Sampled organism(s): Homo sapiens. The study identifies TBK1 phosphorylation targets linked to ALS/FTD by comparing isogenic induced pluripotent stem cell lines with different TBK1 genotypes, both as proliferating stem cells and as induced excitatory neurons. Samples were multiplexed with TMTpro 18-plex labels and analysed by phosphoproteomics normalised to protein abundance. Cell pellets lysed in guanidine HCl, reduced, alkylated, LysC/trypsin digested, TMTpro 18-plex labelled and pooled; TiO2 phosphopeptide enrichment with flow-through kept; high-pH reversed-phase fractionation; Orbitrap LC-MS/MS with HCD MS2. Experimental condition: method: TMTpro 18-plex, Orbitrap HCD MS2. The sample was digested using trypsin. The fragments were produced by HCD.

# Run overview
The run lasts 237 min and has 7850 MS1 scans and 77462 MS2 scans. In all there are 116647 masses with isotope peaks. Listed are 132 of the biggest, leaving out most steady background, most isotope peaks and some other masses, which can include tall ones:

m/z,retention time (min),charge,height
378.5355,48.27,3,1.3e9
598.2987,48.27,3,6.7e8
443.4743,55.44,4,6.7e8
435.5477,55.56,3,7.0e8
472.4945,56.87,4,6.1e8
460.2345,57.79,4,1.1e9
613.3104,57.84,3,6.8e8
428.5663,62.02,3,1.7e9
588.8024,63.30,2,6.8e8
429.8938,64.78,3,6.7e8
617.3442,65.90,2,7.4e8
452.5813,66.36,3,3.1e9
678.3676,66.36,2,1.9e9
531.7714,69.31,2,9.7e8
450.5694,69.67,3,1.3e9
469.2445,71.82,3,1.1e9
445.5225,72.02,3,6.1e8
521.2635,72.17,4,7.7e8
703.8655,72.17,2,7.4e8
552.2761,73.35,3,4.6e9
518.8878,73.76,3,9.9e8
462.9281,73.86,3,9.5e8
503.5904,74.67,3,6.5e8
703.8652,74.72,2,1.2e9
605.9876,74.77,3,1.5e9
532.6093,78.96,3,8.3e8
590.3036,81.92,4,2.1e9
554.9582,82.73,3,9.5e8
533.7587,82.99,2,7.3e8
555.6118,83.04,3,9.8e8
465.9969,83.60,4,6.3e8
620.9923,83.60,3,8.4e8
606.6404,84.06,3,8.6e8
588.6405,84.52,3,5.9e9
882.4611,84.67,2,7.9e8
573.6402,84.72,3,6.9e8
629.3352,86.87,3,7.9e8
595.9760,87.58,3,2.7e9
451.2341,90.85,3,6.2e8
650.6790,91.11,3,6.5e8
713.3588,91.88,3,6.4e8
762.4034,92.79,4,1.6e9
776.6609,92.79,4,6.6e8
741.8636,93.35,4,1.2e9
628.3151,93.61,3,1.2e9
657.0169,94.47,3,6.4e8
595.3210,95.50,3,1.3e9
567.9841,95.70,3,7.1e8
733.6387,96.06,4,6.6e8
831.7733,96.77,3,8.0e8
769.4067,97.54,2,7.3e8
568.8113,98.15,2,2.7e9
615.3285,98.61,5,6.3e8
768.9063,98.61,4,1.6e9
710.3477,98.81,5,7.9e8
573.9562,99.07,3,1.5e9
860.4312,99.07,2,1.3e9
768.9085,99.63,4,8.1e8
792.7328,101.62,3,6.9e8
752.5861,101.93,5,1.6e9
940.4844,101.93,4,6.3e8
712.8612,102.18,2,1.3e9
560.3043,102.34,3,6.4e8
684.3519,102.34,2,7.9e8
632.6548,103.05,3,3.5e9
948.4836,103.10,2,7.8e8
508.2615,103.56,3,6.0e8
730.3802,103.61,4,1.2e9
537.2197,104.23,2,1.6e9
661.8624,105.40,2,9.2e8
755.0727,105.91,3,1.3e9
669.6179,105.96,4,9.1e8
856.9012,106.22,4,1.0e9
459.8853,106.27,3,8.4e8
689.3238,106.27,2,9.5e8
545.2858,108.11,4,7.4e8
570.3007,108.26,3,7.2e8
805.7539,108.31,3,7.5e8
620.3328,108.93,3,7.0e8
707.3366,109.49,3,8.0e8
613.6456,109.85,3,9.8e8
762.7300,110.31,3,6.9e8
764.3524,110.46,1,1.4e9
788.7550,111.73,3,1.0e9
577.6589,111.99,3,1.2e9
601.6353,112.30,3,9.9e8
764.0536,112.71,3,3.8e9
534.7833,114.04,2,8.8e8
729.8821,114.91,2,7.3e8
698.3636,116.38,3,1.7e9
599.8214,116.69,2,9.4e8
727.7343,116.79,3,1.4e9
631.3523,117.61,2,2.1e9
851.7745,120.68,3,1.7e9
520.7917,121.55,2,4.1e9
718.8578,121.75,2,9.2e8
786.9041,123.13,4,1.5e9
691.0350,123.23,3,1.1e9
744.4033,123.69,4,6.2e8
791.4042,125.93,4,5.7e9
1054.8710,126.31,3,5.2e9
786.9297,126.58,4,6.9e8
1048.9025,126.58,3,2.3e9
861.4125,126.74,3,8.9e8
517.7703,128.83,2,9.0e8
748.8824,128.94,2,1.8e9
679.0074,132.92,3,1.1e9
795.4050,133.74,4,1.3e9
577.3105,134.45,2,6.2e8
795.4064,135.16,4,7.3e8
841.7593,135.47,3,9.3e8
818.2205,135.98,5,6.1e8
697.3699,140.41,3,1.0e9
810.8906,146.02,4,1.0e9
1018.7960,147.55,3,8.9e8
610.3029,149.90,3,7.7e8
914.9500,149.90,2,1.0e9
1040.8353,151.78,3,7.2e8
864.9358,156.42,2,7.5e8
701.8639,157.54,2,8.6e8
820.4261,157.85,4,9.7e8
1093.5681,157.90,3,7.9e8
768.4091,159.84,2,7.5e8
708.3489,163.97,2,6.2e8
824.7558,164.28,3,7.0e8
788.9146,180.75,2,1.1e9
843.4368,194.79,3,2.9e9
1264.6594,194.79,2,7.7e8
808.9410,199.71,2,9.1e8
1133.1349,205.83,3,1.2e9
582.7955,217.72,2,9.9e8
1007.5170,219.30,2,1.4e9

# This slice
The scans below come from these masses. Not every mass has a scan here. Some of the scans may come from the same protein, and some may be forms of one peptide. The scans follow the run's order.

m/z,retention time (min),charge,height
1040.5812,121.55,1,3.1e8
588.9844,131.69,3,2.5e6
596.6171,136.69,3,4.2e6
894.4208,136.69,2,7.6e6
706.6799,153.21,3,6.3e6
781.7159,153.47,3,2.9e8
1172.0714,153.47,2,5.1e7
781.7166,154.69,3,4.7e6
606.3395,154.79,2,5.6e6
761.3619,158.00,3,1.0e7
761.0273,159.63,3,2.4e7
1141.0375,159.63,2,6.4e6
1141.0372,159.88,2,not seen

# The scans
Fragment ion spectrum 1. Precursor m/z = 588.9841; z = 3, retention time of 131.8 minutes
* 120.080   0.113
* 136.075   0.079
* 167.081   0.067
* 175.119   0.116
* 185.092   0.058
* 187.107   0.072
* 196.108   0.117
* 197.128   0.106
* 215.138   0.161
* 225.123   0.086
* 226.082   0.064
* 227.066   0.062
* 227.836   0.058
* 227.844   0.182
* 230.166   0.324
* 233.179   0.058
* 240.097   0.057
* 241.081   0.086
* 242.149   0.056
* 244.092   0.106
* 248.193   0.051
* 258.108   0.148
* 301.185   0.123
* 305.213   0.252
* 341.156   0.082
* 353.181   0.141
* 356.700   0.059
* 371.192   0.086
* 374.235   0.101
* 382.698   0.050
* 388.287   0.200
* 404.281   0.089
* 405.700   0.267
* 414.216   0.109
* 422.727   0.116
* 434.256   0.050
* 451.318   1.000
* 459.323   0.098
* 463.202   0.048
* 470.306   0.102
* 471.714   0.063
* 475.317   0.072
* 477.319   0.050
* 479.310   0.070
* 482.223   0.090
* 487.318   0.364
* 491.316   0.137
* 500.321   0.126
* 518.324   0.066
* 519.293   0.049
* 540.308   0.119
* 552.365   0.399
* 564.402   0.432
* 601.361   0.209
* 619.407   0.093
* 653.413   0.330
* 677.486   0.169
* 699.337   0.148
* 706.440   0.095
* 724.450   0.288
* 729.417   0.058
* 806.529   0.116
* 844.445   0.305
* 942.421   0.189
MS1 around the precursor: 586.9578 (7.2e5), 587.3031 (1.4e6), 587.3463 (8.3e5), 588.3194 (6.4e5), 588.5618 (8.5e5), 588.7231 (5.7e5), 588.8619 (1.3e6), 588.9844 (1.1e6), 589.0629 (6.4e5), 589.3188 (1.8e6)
Peptide call: [TMTpro]-S[Phospho]LNQDVATTK[TMTpro]
Estimated confidence: almost certain, 99%
Also possible: n/a
Ions assigned:
  451.32 y1
  552.37 y2
  487.32 b2-H3PO4
  653.41 y3
  844.45 b5-H3PO4
  724.45 y4
  305.21 tag ion
  601.36 b3-H3PO4
  942.42 b5
  699.34 b3
  706.44 y4-H2O
  729.42 b4-H3PO4

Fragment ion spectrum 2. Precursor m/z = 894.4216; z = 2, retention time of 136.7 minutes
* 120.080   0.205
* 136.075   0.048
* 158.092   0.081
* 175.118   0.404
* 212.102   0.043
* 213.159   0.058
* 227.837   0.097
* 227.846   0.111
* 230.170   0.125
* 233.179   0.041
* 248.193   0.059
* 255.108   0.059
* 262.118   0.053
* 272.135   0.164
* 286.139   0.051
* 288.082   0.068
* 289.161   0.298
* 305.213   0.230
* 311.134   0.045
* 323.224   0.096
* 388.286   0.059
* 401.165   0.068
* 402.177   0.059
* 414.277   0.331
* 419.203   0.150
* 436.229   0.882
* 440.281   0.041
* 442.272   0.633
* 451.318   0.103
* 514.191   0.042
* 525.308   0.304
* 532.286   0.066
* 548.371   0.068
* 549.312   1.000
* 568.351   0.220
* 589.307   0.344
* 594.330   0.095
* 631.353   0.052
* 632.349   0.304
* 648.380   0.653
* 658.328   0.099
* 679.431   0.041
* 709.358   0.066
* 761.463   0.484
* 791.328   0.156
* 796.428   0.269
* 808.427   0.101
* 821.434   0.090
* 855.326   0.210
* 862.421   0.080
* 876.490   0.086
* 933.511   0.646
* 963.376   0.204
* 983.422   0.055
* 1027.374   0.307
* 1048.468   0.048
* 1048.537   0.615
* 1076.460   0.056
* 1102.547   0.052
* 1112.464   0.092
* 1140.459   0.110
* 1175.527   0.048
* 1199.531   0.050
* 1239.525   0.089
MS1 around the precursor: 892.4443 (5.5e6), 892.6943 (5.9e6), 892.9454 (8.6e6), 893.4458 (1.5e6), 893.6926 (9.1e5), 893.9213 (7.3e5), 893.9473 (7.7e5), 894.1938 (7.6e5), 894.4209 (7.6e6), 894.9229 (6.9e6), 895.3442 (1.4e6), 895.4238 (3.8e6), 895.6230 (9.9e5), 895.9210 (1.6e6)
Peptide call: [TMTpro]-HM[Oxidation]C[Trioxidation]DGDIVIFNR
Estimated confidence: highly likely, 90%
Also possible: n/a
Ions assigned:
  549.31 y4
  436.23 y3
  648.38 y5
  933.51 y8
  442.27 b1
  1048.54 y9
  761.46 y6
  175.12 y1
  589.31 b2
  414.28 a1
  1027.37 b6
  525.31 b2-CH4SO
  289.16 y2
  305.21 tag ion
  855.33 b4
  120.08 imm(F)
  963.38 b6-CH4SO
  272.14 y2-NH3
  791.33 b4-CH4SO
  419.20 y3-NH3
  1140.46 b7
  1112.46 a7
  1239.53 b8
  876.49 y7
  158.09 y1-NH3
  862.42 prec-CH4SO^2+
  401.17 internal-DGDI
  288.08 internal-DGD
  532.29 y4-NH3
  213.16 internal-IV
  1076.46 b7-CH4SO
  262.12 internal-FN
  631.35 y5-NH3
  286.14 internal-GDI
  1199.53 y10
  1175.53 b8-CH4SO
  514.19 b6^2+

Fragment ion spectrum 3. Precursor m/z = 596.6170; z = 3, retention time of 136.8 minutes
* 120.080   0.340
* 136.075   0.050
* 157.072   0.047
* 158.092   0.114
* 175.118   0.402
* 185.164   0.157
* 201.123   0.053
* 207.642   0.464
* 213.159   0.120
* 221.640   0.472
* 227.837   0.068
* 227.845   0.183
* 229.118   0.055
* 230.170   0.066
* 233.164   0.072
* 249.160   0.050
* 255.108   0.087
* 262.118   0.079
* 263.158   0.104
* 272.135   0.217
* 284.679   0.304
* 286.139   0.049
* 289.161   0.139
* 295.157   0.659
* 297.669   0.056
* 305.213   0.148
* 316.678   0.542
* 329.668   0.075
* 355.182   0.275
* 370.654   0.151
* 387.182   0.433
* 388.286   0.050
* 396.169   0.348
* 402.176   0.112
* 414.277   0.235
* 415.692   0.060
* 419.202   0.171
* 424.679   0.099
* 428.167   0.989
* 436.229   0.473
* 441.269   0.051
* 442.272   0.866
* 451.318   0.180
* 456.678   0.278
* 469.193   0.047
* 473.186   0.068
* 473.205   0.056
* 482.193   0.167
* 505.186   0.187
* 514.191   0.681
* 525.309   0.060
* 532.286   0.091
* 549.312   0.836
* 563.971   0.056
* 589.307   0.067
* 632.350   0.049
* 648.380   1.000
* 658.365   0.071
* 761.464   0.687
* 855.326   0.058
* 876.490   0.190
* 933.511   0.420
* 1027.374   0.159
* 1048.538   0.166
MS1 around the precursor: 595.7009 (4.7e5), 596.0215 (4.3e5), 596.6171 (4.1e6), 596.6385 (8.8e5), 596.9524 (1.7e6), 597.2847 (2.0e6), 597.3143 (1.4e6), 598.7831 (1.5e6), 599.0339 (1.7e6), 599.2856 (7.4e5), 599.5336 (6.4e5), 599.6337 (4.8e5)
Same neutral mass as scan 2, at another charge and at about the same time. The peaks in common include scan 2's y2, y3, y4, y5, y6, y7, y8 and y9.
Peptide call: [TMTpro]-HM[Oxidation]C[Trioxidation]DGDIVIFNR
Estimated confidence: highly likely, 90%
Also possible: n/a
Ions assigned:
  648.38 y5
  428.17 b4^2+
  442.27 b1
  549.31 y4
  761.46 y6
  514.19 b6^2+
  295.16 b2^2+
  436.23 y3
  221.64 b1^2+
  933.51 y8
  175.12 y1
  120.08 imm(F)
  456.68 b5^2+
  414.28 a1
  272.14 y2-NH3
  876.49 y7
  505.19 b6-H2O^2+
  419.20 y3-NH3
  1048.54 y9
  1027.37 b6
  185.16 internal-IV-CO
  370.65 b3^2+
  305.21 tag ion
  289.16 y2
  213.16 internal-IV
  158.09 y1-NH3
  532.29 y4-NH3
  262.12 internal-FN
  589.31 b2
  525.31 b2-CH4SO
  855.33 b4
  229.12 internal-DI
  201.12 internal-DI-CO
  441.27 internal-DIVI
  286.14 internal-GDI

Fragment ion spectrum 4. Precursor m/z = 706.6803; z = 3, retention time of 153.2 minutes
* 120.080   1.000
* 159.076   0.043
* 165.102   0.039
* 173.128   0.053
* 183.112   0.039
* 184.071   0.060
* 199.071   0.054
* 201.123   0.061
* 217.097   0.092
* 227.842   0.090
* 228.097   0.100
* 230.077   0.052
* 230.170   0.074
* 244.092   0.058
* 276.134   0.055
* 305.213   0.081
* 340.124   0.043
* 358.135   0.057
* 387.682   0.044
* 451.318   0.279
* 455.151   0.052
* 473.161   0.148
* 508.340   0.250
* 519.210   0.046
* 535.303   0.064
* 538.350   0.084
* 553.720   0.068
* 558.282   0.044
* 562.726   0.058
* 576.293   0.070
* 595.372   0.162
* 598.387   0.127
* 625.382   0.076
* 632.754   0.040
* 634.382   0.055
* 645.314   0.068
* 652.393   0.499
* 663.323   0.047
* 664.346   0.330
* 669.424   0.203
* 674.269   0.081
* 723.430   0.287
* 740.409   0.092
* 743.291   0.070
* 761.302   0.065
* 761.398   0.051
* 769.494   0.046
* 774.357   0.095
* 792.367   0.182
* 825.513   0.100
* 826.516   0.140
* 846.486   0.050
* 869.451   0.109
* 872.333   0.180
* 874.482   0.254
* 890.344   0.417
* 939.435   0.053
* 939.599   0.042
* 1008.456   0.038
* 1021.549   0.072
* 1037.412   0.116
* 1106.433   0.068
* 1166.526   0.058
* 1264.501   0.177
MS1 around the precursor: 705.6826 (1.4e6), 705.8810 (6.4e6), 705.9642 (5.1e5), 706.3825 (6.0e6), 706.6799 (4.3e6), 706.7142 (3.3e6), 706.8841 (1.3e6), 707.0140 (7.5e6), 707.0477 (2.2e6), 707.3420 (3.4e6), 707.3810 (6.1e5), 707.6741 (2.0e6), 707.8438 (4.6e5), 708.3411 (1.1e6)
Peptide call: [TMTpro]-SS[Phospho]DSEFSASLAGSGK[TMTpro]
Estimated confidence: more likely than not, 70%
Also possible: [TMTpro]-S[Phospho]SDSEFSASLAGSGK[TMTpro], less likely, 25%
The peaks do not settle the modification site.
Ions assigned, taking the likeliest candidate:
  120.08 imm(F)
  652.39 y4
  890.34 b5
  723.43 y5
  451.32 y1
  508.34 y2
  792.37 b5-H3PO4
  872.33 b5-H2O
  1264.50 b9-H2O
  595.37 y3
  1037.41 b6
  305.21 tag ion
  674.27 b3
  743.29 b4-H2O
  576.29 b3-H3PO4
  1106.43 b7-H2O
  761.30 b4
  201.12 internal-SL
  634.38 y4-H2O
  173.13 internal-SL-CO
  939.44 b6-H3PO4
  663.32 b4-H3PO4
  159.08 internal-SA
  183.11 internal-SL-H2O

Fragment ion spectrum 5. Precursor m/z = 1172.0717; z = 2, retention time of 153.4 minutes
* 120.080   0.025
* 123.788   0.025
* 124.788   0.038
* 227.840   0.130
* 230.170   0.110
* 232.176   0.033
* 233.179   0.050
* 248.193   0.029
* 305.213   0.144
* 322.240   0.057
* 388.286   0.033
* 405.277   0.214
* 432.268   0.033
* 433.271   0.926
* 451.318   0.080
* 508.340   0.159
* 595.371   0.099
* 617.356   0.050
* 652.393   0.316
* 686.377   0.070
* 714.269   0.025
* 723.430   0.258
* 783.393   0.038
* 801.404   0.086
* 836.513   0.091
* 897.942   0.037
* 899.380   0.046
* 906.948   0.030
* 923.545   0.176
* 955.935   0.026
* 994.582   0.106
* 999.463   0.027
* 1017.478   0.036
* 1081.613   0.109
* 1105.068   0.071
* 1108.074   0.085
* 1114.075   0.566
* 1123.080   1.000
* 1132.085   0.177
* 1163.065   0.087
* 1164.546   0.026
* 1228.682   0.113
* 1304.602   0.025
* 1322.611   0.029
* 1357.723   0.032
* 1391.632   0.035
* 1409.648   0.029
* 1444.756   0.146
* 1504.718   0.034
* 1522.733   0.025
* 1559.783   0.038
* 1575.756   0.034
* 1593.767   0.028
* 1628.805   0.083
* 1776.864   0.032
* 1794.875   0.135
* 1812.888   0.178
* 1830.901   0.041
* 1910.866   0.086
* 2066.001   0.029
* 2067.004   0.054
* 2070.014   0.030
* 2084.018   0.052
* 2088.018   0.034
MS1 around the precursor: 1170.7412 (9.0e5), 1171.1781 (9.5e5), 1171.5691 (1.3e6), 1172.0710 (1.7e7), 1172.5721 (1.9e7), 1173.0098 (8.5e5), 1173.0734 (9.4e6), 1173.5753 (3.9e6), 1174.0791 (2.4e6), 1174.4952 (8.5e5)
Peptide call: [TMTpro]-QPSS[Phospho]DSEFSASLAGSGK[TMTpro]
Estimated confidence: almost certain, 98%
Also possible: n/a
Ions assigned:
  1123.08 prec-H3PO4^2+
  433.27 b1
  652.39 y4
  723.43 y5
  405.28 a1
  1812.89 y16-H3PO4
  923.55 y7
  508.34 y2
  1444.76 y12
  305.21 tag ion
  1228.68 y10
  1081.61 y9
  994.58 y8
  595.37 y3
  836.51 y6
  1163.07 prec-H2O^2+
  801.40 b5-H3PO4
  1910.87 y16
  1628.81 y14-H3PO4
  451.32 y1
  686.38 b4-H3PO4
  617.36 b3
  899.38 b5
  1559.78 y13
  1017.48 b7-H3PO4
  1357.72 y11
  906.95 y16-H3PO4^2+
  1409.65 b11-H3PO4
  1322.61 b10-H3PO4
  1593.77 b13-H3PO4
  955.94 y16^2+
  1164.55 b8-H3PO4
  120.08 imm(F)
  1522.73 b12-H3PO4

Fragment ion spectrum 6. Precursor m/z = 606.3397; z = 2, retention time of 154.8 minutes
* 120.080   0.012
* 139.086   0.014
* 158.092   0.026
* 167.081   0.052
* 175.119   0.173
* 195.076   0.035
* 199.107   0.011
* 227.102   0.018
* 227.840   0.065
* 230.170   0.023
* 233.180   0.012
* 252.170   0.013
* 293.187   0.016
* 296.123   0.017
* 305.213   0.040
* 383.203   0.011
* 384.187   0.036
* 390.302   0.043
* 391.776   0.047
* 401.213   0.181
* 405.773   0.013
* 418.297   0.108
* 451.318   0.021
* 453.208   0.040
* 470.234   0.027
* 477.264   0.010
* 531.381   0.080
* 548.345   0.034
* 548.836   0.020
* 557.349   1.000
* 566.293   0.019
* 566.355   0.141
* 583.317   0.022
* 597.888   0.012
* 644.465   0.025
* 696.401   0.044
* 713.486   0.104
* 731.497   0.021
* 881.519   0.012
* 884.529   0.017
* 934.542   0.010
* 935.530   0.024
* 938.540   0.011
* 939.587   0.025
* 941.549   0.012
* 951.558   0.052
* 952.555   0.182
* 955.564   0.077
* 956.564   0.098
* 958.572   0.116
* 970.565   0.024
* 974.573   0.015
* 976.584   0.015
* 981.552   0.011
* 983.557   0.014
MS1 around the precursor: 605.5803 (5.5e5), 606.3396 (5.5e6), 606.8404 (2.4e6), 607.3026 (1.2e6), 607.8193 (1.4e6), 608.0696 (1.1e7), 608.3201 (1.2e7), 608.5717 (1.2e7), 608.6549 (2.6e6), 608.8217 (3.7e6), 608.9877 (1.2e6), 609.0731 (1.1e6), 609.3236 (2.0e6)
Peptide call: [TMTpro]-ILLS[Phospho]PER
Estimated confidence: highly likely, 95%
Also possible: n/a
Ions assigned:
  557.35 prec-H3PO4^2+
  401.21 y3
  175.12 y1
  418.30 b1
  713.49 b4-H3PO4
  531.38 b2
  696.40 y6-H3PO4
  390.30 a1
  305.21 tag ion
  384.19 y3-NH3
  470.23 y4-H3PO4
  158.09 y1-NH3
  644.47 b3
  939.59 b6-H3PO4
  583.32 y5-H3PO4
  227.10 internal-PE
  199.11 internal-PE-CO
  383.20 y3-H2O

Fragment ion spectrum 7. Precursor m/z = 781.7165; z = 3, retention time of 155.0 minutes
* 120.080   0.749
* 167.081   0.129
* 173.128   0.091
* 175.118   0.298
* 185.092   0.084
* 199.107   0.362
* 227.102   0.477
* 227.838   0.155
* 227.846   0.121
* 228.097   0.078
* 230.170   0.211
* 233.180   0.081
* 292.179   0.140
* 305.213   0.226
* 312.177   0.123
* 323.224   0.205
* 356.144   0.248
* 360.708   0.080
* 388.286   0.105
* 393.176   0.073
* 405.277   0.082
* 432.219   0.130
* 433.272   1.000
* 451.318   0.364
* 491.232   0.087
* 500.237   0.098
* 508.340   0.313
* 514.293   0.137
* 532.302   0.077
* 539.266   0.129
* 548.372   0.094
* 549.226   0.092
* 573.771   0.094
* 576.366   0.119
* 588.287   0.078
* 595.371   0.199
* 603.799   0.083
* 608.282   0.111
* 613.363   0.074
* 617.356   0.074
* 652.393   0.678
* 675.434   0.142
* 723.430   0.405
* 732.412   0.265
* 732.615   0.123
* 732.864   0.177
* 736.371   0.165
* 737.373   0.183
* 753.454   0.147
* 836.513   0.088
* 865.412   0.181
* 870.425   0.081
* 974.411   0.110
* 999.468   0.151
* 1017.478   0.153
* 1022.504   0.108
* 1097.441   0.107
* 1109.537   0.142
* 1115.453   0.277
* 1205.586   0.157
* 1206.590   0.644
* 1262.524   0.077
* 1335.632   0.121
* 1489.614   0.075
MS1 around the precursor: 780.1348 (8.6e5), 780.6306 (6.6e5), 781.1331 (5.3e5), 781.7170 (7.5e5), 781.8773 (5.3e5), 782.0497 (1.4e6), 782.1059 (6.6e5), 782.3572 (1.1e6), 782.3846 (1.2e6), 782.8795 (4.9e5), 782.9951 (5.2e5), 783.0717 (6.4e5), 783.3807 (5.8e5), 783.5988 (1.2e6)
The same neutral mass as scan 5, in a different charge state, but 2 min later. The peaks in common include scan 5's b1, b3, y1, y2, y3, y4, y5 and y6.
Peptide call: [TMTpro]-QPSS[Phospho]DSEFSASLAGSGK[TMTpro]
Estimated confidence: highly likely, 90%
Also possible: [TMTpro]-QPSSDS[Phospho]EFSASLAGSGK[TMTpro], less likely, 5%
The peaks do not settle the modification site.
Ions assigned, taking the likeliest candidate:
  433.27 b1
  120.08 imm(F)
  652.39 y4
  723.43 y5
  451.32 y1
  508.34 y2
  1115.45 b7
  305.21 tag ion
  595.37 y3
  1017.48 b7-H3PO4
  1097.44 b7-H2O
  836.51 y6
  405.28 a1
  532.30 y9-H2O^2+
  1262.52 b8
  1489.61 b11-H2O
  617.36 b3
  393.18 internal-FSAS

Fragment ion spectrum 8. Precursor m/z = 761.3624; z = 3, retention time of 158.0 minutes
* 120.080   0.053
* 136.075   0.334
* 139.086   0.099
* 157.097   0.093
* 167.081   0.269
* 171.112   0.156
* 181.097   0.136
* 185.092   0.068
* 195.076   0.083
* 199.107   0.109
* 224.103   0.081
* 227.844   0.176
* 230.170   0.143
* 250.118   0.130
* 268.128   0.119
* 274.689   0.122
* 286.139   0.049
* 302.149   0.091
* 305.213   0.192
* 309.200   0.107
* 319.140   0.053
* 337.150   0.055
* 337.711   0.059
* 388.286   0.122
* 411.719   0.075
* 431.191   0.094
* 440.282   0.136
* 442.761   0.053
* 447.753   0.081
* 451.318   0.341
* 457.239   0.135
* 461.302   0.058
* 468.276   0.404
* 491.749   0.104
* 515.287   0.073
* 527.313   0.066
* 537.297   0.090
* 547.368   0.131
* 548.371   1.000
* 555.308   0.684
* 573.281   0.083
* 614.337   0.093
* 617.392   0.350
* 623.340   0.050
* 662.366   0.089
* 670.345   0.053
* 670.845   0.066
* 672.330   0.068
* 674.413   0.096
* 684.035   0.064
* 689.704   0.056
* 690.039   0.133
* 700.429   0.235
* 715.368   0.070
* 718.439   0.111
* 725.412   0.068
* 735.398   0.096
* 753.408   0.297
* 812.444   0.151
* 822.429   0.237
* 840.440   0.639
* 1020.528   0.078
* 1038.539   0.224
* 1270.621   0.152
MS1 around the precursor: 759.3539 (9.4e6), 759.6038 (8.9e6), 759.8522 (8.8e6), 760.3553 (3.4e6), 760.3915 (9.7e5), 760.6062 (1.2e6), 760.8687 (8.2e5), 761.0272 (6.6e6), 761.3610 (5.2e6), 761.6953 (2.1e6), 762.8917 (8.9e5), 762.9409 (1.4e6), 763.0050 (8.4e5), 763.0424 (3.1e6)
Peptide call: [TMTpro]-YSPTSPTYS[Phospho]PTS[Phospho]PK[TMTpro] selected as M+1
Estimated confidence: almost certain, 99%
Also possible: n/a
Ions assigned:
  548.37 y2
  555.31 b2
  840.44 b5
  468.28 b1
  617.39 y3-H3PO4
  451.32 y1
  136.08 imm(Y)
  753.41 b4
  167.08 internal-SP-H2O
  822.43 b5-H2O
  1038.54 b7
  305.21 tag ion
  171.11 internal-PT-CO
  1270.62 b9-H3PO4
  812.44 a5
  181.10 internal-PT-H2O
  440.28 a1
  457.24 y5^2+
  274.69 y2^2+
  268.13 internal-SPT-H2O
  718.44 y4-H3PO4
  199.11 internal-PT
  309.20 y3-H3PO4^2+
  491.75 y6-H3PO4^2+
  735.40 b4-H2O
  157.10 internal-SP-CO
  537.30 b2-H2O
  573.28 y7-H3PO4^2+
  1020.53 b7-H2O
  715.37 y3
  185.09 internal-SP
  672.33 y9-H3PO4^2+
  725.41 a4
  527.31 a2
  286.14 internal-SPT

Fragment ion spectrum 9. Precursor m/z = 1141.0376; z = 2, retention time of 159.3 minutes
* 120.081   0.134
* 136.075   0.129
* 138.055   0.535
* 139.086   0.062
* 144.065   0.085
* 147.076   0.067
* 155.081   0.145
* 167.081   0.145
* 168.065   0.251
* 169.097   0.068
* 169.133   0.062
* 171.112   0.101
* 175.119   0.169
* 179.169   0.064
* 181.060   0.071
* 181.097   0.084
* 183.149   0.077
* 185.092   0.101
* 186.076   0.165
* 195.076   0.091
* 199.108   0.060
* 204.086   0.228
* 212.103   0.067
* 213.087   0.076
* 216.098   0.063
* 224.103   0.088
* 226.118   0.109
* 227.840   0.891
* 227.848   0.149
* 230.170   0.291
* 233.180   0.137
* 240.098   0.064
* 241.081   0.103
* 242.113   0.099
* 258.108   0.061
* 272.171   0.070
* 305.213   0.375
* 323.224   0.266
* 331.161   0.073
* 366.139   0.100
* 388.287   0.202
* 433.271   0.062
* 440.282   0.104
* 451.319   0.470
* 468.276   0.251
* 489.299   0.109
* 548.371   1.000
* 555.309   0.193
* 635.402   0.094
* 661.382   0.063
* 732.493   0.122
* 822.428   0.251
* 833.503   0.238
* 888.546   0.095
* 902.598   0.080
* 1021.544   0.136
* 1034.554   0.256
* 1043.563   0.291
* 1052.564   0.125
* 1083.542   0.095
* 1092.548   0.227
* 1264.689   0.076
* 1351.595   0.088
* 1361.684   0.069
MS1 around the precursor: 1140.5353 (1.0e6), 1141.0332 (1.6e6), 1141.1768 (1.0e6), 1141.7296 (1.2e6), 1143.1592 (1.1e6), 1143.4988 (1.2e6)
Peptide call: [TMTpro]-YSPTS[Phospho]PTYS[Phospho]PTSPK[TMTpro]
Estimated confidence: more likely than not, 70%
Also possible: [TMTpro]-YSPT[Phospho]SPTYS[Phospho]PTSPK[TMTpro], less likely, 10%; [TMTpro]-YSPTS[Phospho]PT[Phospho]YSPTSPK[TMTpro], less likely, 5%; [TMTpro]-YSPTS[Phospho]PTY[Phospho]SPTSPK[TMTpro], less likely, 5%
The peaks do not settle the modification site.
Ions assigned, taking the likeliest candidate:
  548.37 y2
  451.32 y1
  305.21 tag ion
  822.43 b5-H3PO4
  468.28 b1
  833.50 y5
  555.31 b2
  136.08 imm(Y)
  440.28 a1
  635.40 y3

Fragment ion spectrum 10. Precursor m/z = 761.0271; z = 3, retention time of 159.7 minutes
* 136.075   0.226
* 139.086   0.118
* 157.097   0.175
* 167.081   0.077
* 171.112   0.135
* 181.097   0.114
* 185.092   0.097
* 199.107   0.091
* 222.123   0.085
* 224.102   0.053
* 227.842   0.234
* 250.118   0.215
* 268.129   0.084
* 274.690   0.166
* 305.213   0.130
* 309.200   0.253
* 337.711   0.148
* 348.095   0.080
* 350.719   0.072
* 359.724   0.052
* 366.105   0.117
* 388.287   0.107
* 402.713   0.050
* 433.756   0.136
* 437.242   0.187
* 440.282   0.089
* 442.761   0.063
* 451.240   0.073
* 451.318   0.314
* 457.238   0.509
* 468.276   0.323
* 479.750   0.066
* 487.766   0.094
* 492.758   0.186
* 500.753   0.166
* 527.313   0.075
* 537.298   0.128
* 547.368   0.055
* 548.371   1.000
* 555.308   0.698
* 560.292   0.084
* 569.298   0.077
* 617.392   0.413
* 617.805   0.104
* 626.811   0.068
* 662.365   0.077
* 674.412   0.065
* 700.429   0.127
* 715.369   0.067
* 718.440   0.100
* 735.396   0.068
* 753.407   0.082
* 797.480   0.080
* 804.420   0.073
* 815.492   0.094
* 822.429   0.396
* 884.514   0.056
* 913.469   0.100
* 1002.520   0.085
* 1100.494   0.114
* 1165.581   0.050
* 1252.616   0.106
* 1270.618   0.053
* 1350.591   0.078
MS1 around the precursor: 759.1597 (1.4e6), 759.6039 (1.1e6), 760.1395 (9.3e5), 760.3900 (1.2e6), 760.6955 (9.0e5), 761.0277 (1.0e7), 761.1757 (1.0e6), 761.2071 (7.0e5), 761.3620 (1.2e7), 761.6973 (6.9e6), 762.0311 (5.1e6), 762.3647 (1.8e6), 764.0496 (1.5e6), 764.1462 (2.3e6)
Peptide call: [TMTpro]-YSPTS[Phospho]PTYSPTS[Phospho]PK[TMTpro]
Estimated confidence: highly likely, 95%
Also possible: n/a
Ions assigned:
  548.37 y2
  555.31 b2
  457.24 y5^2+
  617.39 y3-H3PO4
  822.43 b5-H3PO4
  468.28 b1
  451.32 y1
  309.20 y3-H3PO4^2+
  136.08 imm(Y)
  157.10 internal-SP-CO
  500.75 y6^2+
  274.69 y2^2+
  171.11 internal-PT-CO
  305.21 tag ion
  537.30 b2-H2O
  366.11 internal-PTS[Phospho]
  181.10 internal-PT-H2O
  1100.49 b7-H2O
  913.47 y5
  718.44 y4-H3PO4
  185.09 internal-SP
  815.49 y5-H3PO4
  199.11 internal-PT
  440.28 a1
  753.41 b4
  348.10 internal-PTS[Phospho]-H2O
  1350.59 b9-H2O
  167.08 internal-SP-H2O
  527.31 a2
  735.40 b4-H2O
  715.37 y3
  1270.62 b9-H3PO4
  359.72 y4-H3PO4^2+

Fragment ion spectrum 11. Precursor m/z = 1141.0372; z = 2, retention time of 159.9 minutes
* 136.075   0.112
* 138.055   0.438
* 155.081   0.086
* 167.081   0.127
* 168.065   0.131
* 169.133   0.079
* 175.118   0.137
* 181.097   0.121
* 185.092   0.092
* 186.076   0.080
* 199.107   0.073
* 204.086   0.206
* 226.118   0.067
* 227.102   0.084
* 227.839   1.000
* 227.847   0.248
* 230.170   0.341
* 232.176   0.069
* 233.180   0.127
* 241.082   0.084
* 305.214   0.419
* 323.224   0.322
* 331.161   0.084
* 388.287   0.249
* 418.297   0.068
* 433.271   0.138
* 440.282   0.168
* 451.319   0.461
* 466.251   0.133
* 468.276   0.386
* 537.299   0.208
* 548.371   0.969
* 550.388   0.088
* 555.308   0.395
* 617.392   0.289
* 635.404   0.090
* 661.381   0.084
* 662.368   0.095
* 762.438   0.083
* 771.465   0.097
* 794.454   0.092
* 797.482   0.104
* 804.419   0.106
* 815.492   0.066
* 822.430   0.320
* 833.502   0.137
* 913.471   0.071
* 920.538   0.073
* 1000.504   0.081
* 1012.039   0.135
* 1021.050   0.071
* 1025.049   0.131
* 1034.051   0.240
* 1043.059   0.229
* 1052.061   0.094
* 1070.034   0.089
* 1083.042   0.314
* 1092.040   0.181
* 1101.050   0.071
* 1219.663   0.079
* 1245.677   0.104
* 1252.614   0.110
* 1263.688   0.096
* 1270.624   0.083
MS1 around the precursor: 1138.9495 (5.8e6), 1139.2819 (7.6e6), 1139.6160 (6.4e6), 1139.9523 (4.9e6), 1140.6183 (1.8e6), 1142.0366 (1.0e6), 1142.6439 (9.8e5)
Peptide call: [TMTpro]-YSPTS[Phospho]PTYSPTS[Phospho]PK[TMTpro]
Estimated confidence: about even, 40%
Also possible: [TMTpro]-YSPTS[Phospho]PTYS[Phospho]PTSPK[TMTpro], less likely, 20%; [TMTpro]-YSPTS[Phospho]PTYSPT[Phospho]SPK[TMTpro], less likely, 20%; [TMTpro]-YSPT[Phospho]SPTYSPTS[Phospho]PK[TMTpro], less likely, 5%
The peaks do not settle the modification site.
Ions assigned, taking the likeliest candidate:
  548.37 y2
  451.32 y1
  305.21 tag ion
  555.31 b2
  468.28 b1
  822.43 b5-H3PO4
  617.39 y3-H3PO4
  537.30 b2-H2O
  1092.04 prec-H3PO4^2+
  440.28 a1
  136.08 imm(Y)
  1263.69 y9-H3PO4
  1270.62 b9-H3PO4
  1000.50 y6
  913.47 y5
  815.49 y5-H3PO4

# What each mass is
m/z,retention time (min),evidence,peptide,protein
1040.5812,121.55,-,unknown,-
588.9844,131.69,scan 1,[TMTpro]-S[Phospho]LNQDVATTK[TMTpro],WNK3
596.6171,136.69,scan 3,[TMTpro]-HM[Oxidation]C[Trioxidation]DGDIVIFNR,POLR2A
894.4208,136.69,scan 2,[TMTpro]-HM[Oxidation]C[Trioxidation]DGDIVIFNR,POLR2A
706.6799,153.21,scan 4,[TMTpro]-SS[Phospho]DSEFSASLAGSGK[TMTpro] (site uncertain),WNK3
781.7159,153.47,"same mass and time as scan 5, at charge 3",[TMTpro]-QPSS[Phospho]DSEFSASLAGSGK[TMTpro],WNK3
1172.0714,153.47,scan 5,[TMTpro]-QPSS[Phospho]DSEFSASLAGSGK[TMTpro],WNK3
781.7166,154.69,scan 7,[TMTpro]-QPSS[Phospho]DSEFSASLAGSGK[TMTpro] (site uncertain),WNK3
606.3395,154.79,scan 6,[TMTpro]-ILLS[Phospho]PER,POLR2A
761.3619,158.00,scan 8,[TMTpro]-YSPTSPTYS[Phospho]PTS[Phospho]PK[TMTpro] selected as M+1,POLR2A
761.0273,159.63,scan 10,[TMTpro]-YSPTS[Phospho]PTYSPTS[Phospho]PK[TMTpro],POLR2A
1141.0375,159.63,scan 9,[TMTpro]-YSPTS[Phospho]PTYS[Phospho]PTSPK[TMTpro] (site uncertain),POLR2A
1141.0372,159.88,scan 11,[TMTpro]-YSPTS[Phospho]PTYSPTS[Phospho]PK[TMTpro] (site uncertain),POLR2A

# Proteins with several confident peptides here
- Scans 1, 4, 5 and 7: 3 peptides of Serine/threonine-protein kinase WNK3 (WNK3, Q9BYP7). These scans cover residues 701-710 and 1468-1484 of its 1800 residues.
- Scans 2, 3, 6, 8, 9, 10 and 11: 3 peptides of DNA-directed RNA polymerase II subunit RPB1 (POLR2A, P24928). These scans cover residues 214-220, 449-460 and 1909-1922 of its 1970 residues.